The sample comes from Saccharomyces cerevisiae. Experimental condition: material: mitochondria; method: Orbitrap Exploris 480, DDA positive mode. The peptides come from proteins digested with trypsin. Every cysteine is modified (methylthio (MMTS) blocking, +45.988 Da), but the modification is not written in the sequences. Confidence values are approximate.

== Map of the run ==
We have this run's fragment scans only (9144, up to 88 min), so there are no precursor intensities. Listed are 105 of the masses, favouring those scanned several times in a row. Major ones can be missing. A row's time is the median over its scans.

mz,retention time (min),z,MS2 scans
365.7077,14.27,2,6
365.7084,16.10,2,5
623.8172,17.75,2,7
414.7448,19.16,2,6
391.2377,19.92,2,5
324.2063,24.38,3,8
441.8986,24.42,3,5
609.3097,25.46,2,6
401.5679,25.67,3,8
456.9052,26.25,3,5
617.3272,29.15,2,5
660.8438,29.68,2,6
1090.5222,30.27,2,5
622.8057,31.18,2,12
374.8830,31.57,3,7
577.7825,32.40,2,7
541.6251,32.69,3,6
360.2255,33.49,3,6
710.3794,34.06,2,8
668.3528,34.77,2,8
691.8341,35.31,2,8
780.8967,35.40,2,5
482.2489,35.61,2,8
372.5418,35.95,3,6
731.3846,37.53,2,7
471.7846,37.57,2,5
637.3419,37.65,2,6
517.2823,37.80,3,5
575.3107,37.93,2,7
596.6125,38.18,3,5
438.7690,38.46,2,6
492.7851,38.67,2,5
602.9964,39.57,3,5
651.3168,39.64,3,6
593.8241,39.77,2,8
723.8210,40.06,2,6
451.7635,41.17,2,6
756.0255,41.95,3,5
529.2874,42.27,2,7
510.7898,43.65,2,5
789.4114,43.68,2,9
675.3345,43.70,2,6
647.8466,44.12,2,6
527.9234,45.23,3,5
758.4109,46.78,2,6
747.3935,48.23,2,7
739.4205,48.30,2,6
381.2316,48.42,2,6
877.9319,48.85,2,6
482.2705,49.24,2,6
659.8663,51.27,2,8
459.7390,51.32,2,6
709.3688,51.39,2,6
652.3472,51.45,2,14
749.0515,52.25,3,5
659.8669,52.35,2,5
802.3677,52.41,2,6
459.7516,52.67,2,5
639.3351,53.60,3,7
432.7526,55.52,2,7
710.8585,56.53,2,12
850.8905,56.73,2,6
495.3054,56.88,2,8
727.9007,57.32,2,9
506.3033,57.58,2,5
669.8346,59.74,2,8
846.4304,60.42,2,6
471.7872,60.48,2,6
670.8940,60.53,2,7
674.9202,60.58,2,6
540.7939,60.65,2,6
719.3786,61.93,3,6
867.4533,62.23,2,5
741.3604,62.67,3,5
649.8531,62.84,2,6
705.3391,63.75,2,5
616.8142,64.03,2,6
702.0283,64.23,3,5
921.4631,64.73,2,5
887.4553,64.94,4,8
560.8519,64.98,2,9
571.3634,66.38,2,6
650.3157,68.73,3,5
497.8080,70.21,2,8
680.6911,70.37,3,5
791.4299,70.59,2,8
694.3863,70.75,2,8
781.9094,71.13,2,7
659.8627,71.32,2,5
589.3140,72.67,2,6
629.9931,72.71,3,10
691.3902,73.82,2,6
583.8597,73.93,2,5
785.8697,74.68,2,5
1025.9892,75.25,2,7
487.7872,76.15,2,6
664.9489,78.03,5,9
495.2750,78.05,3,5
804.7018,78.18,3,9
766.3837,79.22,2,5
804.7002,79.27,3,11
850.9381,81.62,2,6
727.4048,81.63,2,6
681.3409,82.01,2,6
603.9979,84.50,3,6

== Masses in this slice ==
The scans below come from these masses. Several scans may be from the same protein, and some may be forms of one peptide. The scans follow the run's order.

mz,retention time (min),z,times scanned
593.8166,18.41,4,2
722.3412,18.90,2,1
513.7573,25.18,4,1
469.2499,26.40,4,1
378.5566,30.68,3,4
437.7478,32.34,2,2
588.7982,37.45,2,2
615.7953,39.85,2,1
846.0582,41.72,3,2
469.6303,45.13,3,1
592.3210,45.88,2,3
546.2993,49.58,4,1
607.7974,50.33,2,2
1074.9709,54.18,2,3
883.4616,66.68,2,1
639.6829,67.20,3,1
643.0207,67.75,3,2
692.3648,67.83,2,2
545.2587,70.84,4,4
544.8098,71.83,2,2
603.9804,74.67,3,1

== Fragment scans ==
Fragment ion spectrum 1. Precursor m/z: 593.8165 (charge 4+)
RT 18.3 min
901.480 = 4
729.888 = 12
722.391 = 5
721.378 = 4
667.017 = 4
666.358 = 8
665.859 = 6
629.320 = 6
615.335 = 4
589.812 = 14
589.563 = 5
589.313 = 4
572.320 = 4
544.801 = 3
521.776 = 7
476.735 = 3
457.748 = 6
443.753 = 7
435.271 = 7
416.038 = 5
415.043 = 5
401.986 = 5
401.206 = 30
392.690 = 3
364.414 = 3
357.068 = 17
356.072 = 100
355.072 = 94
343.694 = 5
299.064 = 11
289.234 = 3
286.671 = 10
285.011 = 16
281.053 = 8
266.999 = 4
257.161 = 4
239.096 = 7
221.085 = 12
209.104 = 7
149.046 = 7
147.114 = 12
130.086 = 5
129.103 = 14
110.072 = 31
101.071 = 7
Annotation:
imm(Q): 101.071
imm(H): 110.072
y1-H2O: 129.103
y1-NH3: 130.086
y1: 147.114
b2: 209.104
y2-H2O: 257.161
b5 2+: 286.671
b6 2+: 343.694
b7-NH3 2+: 392.690
b7 2+: 401.206
b4: 435.271
b8 2+: 457.748
b9 2+: 521.776
precursor-H2O 4+: 589.313
precursor-NH3 4+: 589.563
precursor-NH3 4+ M+1: 589.812
y11 2+: 615.335
b17 3+: 629.320
y12 2+: 665.859
y12 2+ M+1: 666.358
b18 3+: 667.017
y13-NH3 2+: 721.378
y13 2+: 729.888
Possible peptides: {"HALLHNDIQTSNNSRPSLVQK": "99%"}

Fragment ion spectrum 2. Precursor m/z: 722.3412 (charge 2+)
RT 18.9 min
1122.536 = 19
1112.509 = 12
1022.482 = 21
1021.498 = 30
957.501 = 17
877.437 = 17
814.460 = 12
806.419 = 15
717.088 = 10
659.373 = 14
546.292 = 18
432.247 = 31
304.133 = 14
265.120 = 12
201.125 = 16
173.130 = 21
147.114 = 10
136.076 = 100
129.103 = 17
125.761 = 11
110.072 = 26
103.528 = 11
Annotation:
y1-H2O: 129.103
imm(Y): 136.076
y1: 147.114
internal YT: 265.120
b3-H2O: 304.133
y4: 432.247
y5: 546.292
y6: 659.373
y7: 806.419
y8: 877.437
y10-CH4SO: 957.501
y10: 1021.498
y11: 1122.536
Possible peptides: {"ASYTGSAM(ox)INPTSK": "99%"}

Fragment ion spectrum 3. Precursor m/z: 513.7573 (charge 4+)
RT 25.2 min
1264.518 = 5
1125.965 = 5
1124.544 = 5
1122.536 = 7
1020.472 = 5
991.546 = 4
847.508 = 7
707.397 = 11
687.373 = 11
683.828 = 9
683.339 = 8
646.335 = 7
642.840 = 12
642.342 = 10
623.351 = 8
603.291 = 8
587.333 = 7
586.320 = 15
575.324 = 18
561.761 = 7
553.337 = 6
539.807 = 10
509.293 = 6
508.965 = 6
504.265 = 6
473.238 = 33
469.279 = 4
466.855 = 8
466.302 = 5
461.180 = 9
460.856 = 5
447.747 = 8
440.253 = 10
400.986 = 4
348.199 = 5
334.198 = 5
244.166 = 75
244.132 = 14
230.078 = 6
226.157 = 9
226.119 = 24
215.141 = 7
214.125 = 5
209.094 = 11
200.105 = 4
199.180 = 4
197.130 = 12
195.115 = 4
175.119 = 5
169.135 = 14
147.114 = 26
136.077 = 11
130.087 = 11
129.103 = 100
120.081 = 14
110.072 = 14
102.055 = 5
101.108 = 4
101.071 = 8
Annotation:
imm(Q): 101.071
imm(K): 101.108
imm(H): 110.072
y1-H2O: 129.103
y1-NH3: 130.087
y1: 147.114
b2-H2O: 226.119
y2-H2O: 226.157
b2: 244.132
y2: 244.166
b4: 440.253
y4: 473.238
b9 2+: 504.265
b5: 553.337
y5: 586.320
y17 3+: 646.335
b12 2+: 683.339
y6: 687.373
internal PVIIM(ox)H: 707.397
Possible peptides: {"DKPVIIM(ox)HGQDDTINDPK": "99%"}

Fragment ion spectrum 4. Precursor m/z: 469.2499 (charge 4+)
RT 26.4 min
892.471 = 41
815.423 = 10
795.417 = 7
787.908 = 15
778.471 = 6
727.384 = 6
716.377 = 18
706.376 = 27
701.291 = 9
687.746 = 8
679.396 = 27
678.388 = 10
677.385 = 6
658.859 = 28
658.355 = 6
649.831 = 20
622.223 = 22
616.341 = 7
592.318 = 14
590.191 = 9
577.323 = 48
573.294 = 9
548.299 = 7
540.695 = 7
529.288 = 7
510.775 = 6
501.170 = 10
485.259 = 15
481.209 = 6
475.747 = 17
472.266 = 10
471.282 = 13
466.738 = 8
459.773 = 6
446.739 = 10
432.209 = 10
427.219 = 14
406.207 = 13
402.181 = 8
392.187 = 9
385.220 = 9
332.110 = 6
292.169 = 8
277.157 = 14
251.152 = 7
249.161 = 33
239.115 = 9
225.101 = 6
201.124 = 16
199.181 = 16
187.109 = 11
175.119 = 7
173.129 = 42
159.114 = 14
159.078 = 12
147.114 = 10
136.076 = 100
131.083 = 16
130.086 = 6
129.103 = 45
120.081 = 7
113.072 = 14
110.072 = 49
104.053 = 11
Annotation:
imm(H): 110.072
y1-H2O: 129.103
y1-NH3: 130.086
imm(Y): 136.076
y1: 147.114
a2: 159.114
b2: 187.109
internal YID: 392.187
y8 2+: 446.739
y10 2+: 592.318
y11 2+: 649.831
y6: 658.355
y12 2+: 706.376
y13 2+: 787.908
y7: 795.417
y8: 892.471
Possible peptides: {"VSLYIDYKPHSSSHLK": "99%"}

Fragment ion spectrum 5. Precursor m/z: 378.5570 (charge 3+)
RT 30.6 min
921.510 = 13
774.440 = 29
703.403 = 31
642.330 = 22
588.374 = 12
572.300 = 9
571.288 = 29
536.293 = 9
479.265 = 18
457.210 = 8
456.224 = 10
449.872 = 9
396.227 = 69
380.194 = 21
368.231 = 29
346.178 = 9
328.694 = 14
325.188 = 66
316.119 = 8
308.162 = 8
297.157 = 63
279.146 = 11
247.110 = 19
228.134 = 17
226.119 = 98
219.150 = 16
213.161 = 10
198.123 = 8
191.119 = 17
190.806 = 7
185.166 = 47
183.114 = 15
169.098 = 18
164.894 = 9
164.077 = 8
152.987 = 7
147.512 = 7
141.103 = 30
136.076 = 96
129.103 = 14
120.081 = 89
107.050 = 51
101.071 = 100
Annotation: no ion series assigned
Possible peptides: not identified

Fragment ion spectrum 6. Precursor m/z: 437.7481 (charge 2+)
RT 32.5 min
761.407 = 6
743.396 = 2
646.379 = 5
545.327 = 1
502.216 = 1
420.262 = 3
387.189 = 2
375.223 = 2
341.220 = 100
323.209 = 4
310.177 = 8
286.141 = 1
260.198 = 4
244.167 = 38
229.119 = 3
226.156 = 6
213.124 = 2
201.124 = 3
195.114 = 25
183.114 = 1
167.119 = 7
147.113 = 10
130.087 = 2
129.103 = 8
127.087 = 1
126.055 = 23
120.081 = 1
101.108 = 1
Annotation:
imm(K): 101.108
y1-H2O: 129.103
y1-NH3: 130.087
y1: 147.113
a2: 201.124
b2: 229.119
y2: 260.198
y3: 375.223
b4: 387.189
y5: 545.327
y6: 646.379
y7-H2O: 743.396
y7: 761.407
Possible peptides: {"IDTGLDLK": "90%"}

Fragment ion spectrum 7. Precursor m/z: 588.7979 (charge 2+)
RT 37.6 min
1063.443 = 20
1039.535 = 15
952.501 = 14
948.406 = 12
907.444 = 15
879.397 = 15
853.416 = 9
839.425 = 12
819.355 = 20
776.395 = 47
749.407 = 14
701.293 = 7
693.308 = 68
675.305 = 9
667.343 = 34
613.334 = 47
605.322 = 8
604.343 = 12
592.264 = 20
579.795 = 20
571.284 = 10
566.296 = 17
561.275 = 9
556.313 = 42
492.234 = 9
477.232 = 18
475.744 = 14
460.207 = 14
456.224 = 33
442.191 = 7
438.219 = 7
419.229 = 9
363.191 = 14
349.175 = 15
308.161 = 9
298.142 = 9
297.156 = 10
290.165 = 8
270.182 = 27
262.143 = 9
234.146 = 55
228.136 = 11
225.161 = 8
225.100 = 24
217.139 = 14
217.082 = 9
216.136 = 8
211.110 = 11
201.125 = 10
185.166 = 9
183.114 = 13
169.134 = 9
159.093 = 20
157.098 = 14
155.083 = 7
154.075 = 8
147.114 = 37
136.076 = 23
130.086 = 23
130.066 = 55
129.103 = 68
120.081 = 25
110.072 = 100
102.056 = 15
Annotation:
imm(E): 102.056
imm(H): 110.072
imm(F): 120.081
y1-H2O: 129.103
y1-NH3: 130.086
y1: 147.114
b2: 225.100
y2: 262.143
y3: 363.191
y4: 492.234
precursor-H2O 2+: 579.795
y5: 605.322
y7: 839.425
y8: 952.501
y9: 1039.535
Possible peptides: {"HSIFSLETDK": "99%"}

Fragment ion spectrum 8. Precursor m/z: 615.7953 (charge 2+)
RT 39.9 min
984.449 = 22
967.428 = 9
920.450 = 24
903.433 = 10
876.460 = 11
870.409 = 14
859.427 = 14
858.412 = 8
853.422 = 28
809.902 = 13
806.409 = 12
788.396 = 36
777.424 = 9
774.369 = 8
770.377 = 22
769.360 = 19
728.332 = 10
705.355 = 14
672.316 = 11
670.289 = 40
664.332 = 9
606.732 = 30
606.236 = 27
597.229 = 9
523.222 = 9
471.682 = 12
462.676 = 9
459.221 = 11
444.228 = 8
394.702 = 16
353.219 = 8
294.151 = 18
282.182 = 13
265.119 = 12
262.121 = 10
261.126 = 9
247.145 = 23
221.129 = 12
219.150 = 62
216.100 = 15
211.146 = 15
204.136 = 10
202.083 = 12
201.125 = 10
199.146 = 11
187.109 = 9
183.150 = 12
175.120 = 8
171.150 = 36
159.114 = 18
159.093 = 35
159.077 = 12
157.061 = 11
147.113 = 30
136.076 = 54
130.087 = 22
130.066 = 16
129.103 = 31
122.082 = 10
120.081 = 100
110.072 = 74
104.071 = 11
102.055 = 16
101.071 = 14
Annotation:
imm(F): 120.081
y1-H2O: 129.103
y1-NH3: 130.087
y1: 147.113
a2: 219.150
b2: 247.145
y2: 294.151
b4-H2O: 444.228
y4-CH4SO: 459.221
y4: 523.222
y5: 670.289
y6-CH4SO: 705.355
y6: 769.360
y7-CH4SO: 806.409
y7: 870.409
y8-CH4SO: 920.450
y8-NH3: 967.428
y8: 984.449
Possible peptides: {"VFNTVFNDM(ox)K": "99%"}

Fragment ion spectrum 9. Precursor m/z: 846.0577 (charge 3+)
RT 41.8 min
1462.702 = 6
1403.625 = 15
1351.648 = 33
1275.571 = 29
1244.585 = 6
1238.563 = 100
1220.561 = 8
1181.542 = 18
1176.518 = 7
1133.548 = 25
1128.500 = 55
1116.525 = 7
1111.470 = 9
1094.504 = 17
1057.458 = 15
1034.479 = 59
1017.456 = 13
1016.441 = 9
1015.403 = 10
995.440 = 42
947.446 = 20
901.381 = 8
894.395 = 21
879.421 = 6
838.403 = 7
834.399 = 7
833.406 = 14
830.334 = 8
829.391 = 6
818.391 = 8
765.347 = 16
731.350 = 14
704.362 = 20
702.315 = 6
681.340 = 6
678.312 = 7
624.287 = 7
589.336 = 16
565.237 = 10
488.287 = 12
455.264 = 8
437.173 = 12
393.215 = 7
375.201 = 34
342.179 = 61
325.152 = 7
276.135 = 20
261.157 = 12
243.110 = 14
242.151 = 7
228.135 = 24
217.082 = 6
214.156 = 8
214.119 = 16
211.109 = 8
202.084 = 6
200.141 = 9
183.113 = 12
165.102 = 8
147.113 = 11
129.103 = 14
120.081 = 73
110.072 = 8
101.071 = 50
Annotation:
imm(Q): 101.071
imm(H): 110.072
imm(F): 120.081
y1-H2O: 129.103
y1: 147.113
a2: 200.141
internal SN: 202.084
b2-NH3: 211.109
internal DT: 217.082
b2: 228.135
y2: 261.157
internal FQ: 276.135
internal INN: 342.179
y3: 375.201
y4: 488.287
y5: 589.336
b12 2+: 702.315
y6: 704.362
y13-H2O 2+: 731.350
y7: 833.406
b8: 894.395
y8: 947.446
b18-NH3 2+: 1016.441
y9-NH3: 1017.456
y9: 1034.479
b9: 1057.458
b10-NH3: 1111.470
y10-NH3: 1116.525
b10: 1128.500
y10: 1133.548
y11-NH3: 1244.585
b11: 1275.571
b12: 1403.625
Possible peptides: {"LNADVEHDYAFQVSNEDTINNK": "99%"}

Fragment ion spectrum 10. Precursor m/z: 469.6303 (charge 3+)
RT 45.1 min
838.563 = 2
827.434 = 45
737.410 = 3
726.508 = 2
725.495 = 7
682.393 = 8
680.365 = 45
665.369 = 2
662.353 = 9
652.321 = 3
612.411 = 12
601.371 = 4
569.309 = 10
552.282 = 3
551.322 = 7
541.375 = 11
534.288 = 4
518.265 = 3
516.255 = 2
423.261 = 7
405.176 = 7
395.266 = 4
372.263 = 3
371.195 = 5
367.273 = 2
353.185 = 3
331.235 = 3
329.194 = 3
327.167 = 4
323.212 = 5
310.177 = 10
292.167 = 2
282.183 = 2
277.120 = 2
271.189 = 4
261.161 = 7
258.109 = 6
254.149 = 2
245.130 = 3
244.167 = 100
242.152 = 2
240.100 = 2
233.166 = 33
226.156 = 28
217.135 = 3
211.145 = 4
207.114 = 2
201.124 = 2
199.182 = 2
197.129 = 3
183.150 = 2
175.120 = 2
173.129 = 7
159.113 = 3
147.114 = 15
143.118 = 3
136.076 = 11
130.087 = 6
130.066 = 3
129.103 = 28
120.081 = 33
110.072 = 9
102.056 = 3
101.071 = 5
Annotation:
imm(Q): 101.071
y1-H2O: 129.103
y1-NH3: 130.087
y1: 147.114
y2-NH3: 201.124
y5 2+: 271.189
y3: 331.235
y5: 541.375
b5-NH3: 552.282
b5: 569.309
y6: 612.411
b6-NH3: 665.369
b6: 682.393
y7: 725.495
Possible peptides: {"NKPTQIIAPLLAK": "90%"}

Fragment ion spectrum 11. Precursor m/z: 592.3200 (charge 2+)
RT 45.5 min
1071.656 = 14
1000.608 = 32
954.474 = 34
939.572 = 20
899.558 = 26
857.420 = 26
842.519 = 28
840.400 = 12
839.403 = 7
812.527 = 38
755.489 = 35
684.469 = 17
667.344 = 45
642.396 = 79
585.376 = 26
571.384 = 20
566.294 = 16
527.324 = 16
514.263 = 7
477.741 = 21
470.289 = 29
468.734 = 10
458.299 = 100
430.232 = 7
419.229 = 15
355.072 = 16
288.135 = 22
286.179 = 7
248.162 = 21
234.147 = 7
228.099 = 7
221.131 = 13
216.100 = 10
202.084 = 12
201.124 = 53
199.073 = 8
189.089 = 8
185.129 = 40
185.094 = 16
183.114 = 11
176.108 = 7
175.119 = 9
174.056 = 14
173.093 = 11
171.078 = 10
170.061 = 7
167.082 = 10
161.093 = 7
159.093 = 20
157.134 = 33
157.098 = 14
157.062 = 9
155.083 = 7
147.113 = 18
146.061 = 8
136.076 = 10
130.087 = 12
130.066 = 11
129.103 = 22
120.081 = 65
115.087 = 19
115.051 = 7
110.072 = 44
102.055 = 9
Annotation:
a1: 102.055
y1: 175.119
y9 2+: 470.289
y5: 585.376
y6: 642.396
y7: 755.489
y8: 842.519
y9: 939.572
Possible peptides: {"EDPSLGPLISR": "99%"}

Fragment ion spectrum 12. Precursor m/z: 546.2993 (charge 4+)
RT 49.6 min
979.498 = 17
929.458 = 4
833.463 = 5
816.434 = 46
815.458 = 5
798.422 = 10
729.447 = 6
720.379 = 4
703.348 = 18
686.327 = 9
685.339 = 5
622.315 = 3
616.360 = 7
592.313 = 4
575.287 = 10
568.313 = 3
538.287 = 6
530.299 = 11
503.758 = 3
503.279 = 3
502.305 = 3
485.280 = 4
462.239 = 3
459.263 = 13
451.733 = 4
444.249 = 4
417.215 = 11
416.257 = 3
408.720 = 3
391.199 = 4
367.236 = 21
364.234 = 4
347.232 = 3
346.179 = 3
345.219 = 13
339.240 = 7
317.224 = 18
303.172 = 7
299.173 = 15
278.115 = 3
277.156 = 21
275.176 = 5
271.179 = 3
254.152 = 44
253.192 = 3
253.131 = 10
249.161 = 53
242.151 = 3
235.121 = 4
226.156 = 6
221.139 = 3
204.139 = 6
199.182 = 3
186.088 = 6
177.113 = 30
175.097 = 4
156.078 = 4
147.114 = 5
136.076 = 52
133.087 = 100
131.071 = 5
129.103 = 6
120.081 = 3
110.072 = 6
Annotation:
imm(H): 110.072
imm(Y): 136.076
y1: 156.078
y2-H2O: 235.121
y2: 253.131
b6-H2O 2+: 346.179
y4: 503.279
y5: 616.360
b12 2+: 622.315
y6: 729.447
b8: 929.458
Possible peptides: {"HKNEISGYIGSGPLIILHPH": "75%"}

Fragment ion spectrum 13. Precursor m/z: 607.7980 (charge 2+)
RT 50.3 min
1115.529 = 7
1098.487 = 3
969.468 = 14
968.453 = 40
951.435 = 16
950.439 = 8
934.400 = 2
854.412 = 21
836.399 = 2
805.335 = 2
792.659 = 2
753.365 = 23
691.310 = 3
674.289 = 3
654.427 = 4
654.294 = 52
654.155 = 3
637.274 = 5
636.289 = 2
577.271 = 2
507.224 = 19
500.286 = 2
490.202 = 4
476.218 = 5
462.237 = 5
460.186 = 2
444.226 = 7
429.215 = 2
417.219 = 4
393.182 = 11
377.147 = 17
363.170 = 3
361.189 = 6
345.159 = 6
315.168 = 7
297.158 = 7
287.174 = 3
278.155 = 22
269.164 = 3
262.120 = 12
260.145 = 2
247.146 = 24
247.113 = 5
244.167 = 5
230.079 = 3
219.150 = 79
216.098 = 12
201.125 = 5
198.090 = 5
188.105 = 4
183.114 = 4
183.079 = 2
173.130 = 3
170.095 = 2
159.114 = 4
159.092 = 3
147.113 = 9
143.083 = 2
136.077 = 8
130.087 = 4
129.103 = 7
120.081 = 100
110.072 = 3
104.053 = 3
Relative to scan 8, this peptide measures about 15.99 Da lighter. The peaks in common include that scan's b2 and y1. Shifted by that mass: scan 8's y2 to 278.155, y4 to 507.224, y5 to 654.294, y6 to 753.365, y7 to 854.412.
Annotation:
imm(M): 104.053
imm(F): 120.081
y1-H2O: 129.103
y1-NH3: 130.087
y1: 147.113
internal TV-CO: 173.130
internal TV-H2O: 183.114
internal NT-CO: 188.105
internal NT-H2O: 198.090
internal TV: 201.125
internal NT: 216.098
a2: 219.150
internal ND: 230.079
b2: 247.146
y2-H2O: 260.145
internal FN: 262.120
y2: 278.155
internal NTV-H2O: 297.158
internal NTV: 315.168
internal FNT-H2O: 345.159
b3: 361.189
internal FNT: 363.170
internal FND: 377.147
y3: 393.182
b4-H2O: 444.226
b4: 462.237
y8-NH3 2+: 476.218
y4-NH3: 490.202
y4: 507.224
y5-H2O: 636.289
y5-NH3: 637.274
y5: 654.294
y6: 753.365
y7-H2O: 836.399
y7: 854.412
y8-H2O: 950.439
y8-NH3: 951.435
y8: 968.453
y9-NH3: 1098.487
y9: 1115.529
Possible peptides: {"VFNTVFNDMK": "99%"}

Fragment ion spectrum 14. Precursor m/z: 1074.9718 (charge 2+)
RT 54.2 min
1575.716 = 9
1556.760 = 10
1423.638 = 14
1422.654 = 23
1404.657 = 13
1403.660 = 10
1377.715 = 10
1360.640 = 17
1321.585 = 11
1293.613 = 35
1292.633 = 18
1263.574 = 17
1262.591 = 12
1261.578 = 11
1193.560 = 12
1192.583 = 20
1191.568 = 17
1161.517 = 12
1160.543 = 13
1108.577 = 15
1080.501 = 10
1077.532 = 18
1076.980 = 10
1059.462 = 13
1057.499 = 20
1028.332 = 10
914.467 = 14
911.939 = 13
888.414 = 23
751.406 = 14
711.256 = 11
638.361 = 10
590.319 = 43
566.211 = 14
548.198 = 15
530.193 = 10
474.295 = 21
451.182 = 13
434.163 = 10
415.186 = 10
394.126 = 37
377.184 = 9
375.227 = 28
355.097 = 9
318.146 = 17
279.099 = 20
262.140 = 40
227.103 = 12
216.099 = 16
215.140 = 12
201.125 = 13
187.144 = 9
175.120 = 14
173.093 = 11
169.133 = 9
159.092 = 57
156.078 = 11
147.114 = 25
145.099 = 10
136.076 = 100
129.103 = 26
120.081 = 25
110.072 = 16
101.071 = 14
Annotation:
imm(Q): 101.071
y1-H2O: 129.103
imm(Y): 136.076
a2: 145.099
y1: 147.114
b2: 173.093
y2: 262.140
b3-H2O: 318.146
y3: 375.227
internal NYV: 377.184
internal YDD: 394.126
b4: 451.182
y4: 474.295
b5-H2O: 548.198
b5: 566.211
b6-H2O: 711.256
y6: 751.406
y7: 914.467
y8: 1077.532
y9: 1191.568
y10: 1292.633
y11-NH3: 1403.660
y11-NH3 M+1: 1404.657
Possible peptides: {"ATYDDYQTNYYNYVIDK": "99%"}

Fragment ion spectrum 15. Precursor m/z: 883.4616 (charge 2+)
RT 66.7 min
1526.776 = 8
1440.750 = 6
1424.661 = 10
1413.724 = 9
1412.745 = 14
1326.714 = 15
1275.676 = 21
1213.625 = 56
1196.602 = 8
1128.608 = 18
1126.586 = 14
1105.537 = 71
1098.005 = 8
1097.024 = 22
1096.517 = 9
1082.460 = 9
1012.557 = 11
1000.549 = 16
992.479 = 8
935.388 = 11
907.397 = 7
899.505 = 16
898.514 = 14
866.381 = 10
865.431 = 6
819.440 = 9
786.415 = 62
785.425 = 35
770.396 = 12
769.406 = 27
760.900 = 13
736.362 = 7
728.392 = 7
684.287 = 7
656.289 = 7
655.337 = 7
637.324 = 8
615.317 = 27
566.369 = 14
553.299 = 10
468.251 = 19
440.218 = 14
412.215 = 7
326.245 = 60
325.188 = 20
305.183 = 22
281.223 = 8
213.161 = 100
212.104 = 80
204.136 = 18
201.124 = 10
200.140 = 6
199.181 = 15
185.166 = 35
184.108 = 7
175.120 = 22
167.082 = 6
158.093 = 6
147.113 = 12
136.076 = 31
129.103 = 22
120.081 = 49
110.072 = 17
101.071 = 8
Annotation:
imm(F): 120.081
y1-H2O: 129.103
imm(Y): 136.076
y1: 147.113
a2: 201.124
y2: 204.136
y3: 305.183
internal PNI: 325.188
b4: 440.218
y4: 468.251
b5: 553.299
y5: 615.317
y12-NH3 2+: 655.337
y6: 728.392
b7-H2O: 736.362
y14-NH3 2+: 760.900
y14 2+: 769.406
y7: 785.425
y8: 898.514
y9: 1012.557
y10: 1126.586
y11-NH3: 1196.602
y11: 1213.625
y12: 1326.714
y13: 1440.750
Possible peptides: {"LDPNISNNLGIFYTGK": "99%"}
Apparently also in the isolation window: LVLIPEDDNLNHFQTLPTNALDR (3+, m/z 883.46): y1 175.120, b2 213.161, b3 326.245, y7 786.415, y8 899.505, y9 1000.549, y10 1128.608, y11 1275.676, y13 1526.776

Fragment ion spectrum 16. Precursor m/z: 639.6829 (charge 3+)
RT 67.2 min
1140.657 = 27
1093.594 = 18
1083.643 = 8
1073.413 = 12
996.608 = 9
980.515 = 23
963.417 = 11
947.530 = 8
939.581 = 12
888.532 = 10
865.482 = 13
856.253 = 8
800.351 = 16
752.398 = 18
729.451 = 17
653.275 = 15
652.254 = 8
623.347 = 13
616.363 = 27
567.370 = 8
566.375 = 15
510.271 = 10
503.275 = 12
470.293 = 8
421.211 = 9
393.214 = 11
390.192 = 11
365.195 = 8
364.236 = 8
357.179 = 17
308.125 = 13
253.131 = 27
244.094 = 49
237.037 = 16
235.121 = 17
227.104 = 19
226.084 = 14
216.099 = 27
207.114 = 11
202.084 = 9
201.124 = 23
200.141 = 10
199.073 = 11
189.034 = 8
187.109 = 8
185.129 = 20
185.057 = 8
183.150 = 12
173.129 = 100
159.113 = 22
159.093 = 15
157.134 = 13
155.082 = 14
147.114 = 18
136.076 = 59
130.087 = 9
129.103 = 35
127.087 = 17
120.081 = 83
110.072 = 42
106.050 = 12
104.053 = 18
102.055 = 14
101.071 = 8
Annotation:
imm(E): 102.055
imm(H): 110.072
imm(Y): 136.076
internal GSG: 202.084
a2: 216.099
b2-H2O: 226.084
y2-H2O: 235.121
b2: 244.094
y2: 253.131
internal SGY: 308.125
b3: 357.179
internal ILH: 364.236
y3: 390.192
internal ISGY: 421.211
y8 2+: 470.293
y4: 503.275
y5: 616.363
y6: 729.451
y8: 939.581
y9: 996.608
y10: 1083.643
y11: 1140.657
Possible peptides: {"NEISGYIGSGPLIILHPH": "90%"}

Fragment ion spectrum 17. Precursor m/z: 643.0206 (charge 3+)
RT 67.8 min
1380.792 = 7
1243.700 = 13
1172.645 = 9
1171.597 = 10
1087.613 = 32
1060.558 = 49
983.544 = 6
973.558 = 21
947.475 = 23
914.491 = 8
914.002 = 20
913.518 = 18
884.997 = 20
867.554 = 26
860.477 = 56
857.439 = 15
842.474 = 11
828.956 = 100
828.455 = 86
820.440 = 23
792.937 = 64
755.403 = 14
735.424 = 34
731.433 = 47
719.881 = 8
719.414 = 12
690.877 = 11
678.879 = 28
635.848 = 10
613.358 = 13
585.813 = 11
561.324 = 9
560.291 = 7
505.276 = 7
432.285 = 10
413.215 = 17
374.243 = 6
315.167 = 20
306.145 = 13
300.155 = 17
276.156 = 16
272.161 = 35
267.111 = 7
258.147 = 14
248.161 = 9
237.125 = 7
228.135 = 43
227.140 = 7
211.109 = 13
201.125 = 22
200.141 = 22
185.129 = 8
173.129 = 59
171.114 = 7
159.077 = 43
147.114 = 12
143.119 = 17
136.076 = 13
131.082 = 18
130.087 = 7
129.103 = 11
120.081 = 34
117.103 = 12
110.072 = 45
Annotation:
imm(H): 110.072
imm(F): 120.081
y1-H2O: 129.103
y1-NH3: 130.087
a2: 131.082
y1: 147.114
b2: 159.077
y2-H2O: 258.147
b3: 272.161
y2: 276.156
internal LAD: 300.155
y3: 413.215
y4: 560.291
y10 2+: 613.358
y11 2+: 678.879
y12 2+: 735.424
y13 2+: 792.937
y14 2+: 828.455
y14 2+ M+1: 828.956
y15 2+: 884.997
y16 2+: 913.518
Possible peptides: {"TGLADLMVLRPSIFHEK": "99%"}

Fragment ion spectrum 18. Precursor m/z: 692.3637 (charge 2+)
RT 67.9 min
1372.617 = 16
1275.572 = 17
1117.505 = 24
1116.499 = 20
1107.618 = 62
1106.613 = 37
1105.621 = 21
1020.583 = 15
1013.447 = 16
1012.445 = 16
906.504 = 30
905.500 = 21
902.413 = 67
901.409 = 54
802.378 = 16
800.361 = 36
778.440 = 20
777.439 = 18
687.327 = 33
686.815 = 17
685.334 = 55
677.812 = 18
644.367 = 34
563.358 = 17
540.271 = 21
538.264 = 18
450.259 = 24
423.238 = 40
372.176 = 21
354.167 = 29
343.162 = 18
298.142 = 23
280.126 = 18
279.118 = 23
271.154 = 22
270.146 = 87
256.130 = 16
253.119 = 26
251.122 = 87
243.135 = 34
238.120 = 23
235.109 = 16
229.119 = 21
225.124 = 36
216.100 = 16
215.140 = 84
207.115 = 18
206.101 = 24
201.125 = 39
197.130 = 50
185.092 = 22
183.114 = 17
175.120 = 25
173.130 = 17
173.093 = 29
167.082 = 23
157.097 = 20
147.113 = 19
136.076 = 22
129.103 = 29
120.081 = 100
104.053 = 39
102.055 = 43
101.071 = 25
Annotation:
imm(Q): 101.071
imm(M): 104.053
imm(F): 120.081
y1-H2O: 129.103
y1: 147.113
a2: 251.122
b2: 279.118
y4: 450.259
y7: 777.439
y8: 905.500
y10: 1105.621
Possible peptides: {"MFSLQDVITTTK": "90%"}

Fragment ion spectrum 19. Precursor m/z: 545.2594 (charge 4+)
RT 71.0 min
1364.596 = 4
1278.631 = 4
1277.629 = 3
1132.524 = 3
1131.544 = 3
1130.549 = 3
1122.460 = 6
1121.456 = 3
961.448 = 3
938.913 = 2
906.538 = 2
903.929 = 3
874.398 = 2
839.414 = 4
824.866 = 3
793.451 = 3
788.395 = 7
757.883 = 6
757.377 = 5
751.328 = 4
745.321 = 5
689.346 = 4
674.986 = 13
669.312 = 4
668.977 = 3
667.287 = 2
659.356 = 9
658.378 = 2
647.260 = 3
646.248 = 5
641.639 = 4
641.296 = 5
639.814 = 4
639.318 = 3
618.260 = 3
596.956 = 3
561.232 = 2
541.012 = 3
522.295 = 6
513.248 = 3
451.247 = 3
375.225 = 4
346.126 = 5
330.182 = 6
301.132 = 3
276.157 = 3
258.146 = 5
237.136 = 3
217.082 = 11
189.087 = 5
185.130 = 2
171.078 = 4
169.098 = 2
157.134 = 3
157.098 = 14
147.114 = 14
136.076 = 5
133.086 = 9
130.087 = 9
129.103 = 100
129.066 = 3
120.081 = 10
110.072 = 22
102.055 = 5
Annotation:
imm(E): 102.055
imm(H): 110.072
imm(F): 120.081
a2: 129.103
y1-NH3: 130.087
imm(Y): 136.076
y1: 147.114
b2: 157.098
internal TD-CO: 189.087
internal TD: 217.082
internal HV: 237.136
b3: 258.146
y2: 276.157
internal YH: 301.132
y5 2+: 330.182
internal TDE: 346.126
y3: 375.225
y7 2+: 451.247
internal EHFV: 513.248
y4: 522.295
precursor-NH3 4+: 541.012
y10 2+: 639.318
y10 2+ M+1: 639.814
b6-H2O: 647.260
y5: 659.356
b13-H2O 2+: 751.328
y12 2+: 757.377
y12 2+ M+1: 757.883
y6: 788.395
y9: 1130.549
y9 M+1: 1131.544
y10: 1277.629
y10 M+1: 1278.631
Possible peptides: {"GVTDEYHVFNDLEHFVEK": "99%"}

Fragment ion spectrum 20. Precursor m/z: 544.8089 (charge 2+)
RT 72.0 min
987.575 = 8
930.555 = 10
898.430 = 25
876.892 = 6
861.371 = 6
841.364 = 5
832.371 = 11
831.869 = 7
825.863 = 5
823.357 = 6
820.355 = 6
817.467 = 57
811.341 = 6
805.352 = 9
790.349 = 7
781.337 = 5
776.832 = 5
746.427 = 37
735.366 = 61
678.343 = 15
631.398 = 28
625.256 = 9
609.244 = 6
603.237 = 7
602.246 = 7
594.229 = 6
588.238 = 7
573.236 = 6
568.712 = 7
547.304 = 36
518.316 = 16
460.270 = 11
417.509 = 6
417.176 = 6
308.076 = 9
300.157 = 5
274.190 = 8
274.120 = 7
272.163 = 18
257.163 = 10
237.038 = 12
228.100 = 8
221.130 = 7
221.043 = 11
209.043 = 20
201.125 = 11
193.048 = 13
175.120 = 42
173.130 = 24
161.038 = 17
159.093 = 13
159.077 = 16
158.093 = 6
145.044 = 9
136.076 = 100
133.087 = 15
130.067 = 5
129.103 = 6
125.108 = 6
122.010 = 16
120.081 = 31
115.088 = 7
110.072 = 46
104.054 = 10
Annotation:
imm(M): 104.054
y1-NH3: 158.093
b2: 159.077
y1: 175.120
b3: 272.163
internal LAD: 300.157
y4: 518.316
y5: 631.398
y6: 746.427
y7: 817.467
y8: 930.555
y9: 987.575
Possible peptides: {"TGLADLMVLR": "98%"}

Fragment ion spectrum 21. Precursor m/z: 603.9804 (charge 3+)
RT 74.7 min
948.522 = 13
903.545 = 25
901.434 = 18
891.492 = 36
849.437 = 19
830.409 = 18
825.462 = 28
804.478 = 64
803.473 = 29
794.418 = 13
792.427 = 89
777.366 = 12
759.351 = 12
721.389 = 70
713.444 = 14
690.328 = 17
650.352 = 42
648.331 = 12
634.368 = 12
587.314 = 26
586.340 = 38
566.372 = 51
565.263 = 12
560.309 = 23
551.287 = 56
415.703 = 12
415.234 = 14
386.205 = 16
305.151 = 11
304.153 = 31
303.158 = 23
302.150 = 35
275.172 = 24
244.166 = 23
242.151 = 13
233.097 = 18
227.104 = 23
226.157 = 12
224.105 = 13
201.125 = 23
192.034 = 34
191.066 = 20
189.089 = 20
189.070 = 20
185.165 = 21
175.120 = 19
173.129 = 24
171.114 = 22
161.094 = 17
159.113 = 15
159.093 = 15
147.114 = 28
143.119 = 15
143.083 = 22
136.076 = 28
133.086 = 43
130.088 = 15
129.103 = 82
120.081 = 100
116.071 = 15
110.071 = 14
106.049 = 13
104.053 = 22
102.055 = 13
Annotation:
imm(E): 102.055
imm(F): 120.081
y1-H2O: 129.103
y1-NH3: 130.088
y1: 147.114
a2: 161.094
b2: 189.089
internal VAA: 242.151
y2: 275.172
y3-H2O: 386.205
y4: 551.287
y12-H2O 2+: 587.314
y5: 650.352
b7: 690.328
y6: 721.389
y7: 792.427
y8: 891.492
b10-H2O: 901.434
Possible peptides: {"STTETVAASAVAAVFEQK": "98%"}

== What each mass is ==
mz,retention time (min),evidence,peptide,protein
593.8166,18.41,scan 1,HALLHNDIQTSNNSRPSLVQK,RMD1
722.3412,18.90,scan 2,ASYTGSAM(ox)INPTSK,RMD1
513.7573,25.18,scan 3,DKPVIIM(ox)HGQDDTINDPK,YJU3
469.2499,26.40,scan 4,VSLYIDYKPHSSSHLK,LCB5
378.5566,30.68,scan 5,unknown,-
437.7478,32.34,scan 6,IDTGLDLK,YJU3
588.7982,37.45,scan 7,HSIFSLETDK,YJU3
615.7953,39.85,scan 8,VFNTVFNDM(ox)K,YJU3
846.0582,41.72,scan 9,LNADVEHDYAFQVSNEDTINNK,GSF2
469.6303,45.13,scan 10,NKPTQIIAPLLAK,YJU3
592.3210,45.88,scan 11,EDPSLGPLISR,COQ1
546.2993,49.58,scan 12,HKNEISGYIGSGPLIILHPH (uncertain),"YJU3, if the peptide is right"
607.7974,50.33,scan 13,VFNTVFNDMK,YJU3
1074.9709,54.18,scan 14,ATYDDYQTNYYNYVIDK,GSF2
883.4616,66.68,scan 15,LDPNISNNLGIFYTGK,LCB5
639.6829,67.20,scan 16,NEISGYIGSGPLIILHPH,YJU3
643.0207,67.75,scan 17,TGLADLMVLRPSIFHEK,GSF2
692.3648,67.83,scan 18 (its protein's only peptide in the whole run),MFSLQDVITTTK,ERG28 (rests on one peptide)
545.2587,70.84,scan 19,GVTDEYHVFNDLEHFVEK,YJU3
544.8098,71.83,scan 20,TGLADLMVLR,GSF2
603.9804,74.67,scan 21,STTETVAASAVAAVFEQK,CDC19

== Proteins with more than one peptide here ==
- Scans 1 and 2: 2 peptides of Sporulation protein RMD1 (RMD1, Q03441). These scans cover residues 12-32 and 46-59 of its 430 residues.
- Scans 3, 6, 7, 8, 10, 13, 16 and 19: 7 peptides of Monoglyceride lipase (YJU3, P28321). These scans cover residues 88-105, 140-157, 161-173, 180-187, 240-257 and 281-300 of its 313 residues. Scan 12 may belong here too.
- Scans 4 and 15: 2 peptides of Sphingoid long chain base kinase 5 (LCB5, Q06147). These scans cover residues 233-248 and 562-577 of its 687 residues.
- Scans 9, 14, 17 and 20: 4 peptides of Glucose-signaling factor 2 (GSF2, Q04697). These scans cover residues 7-28, 37-53 and 254-270 of its 403 residues.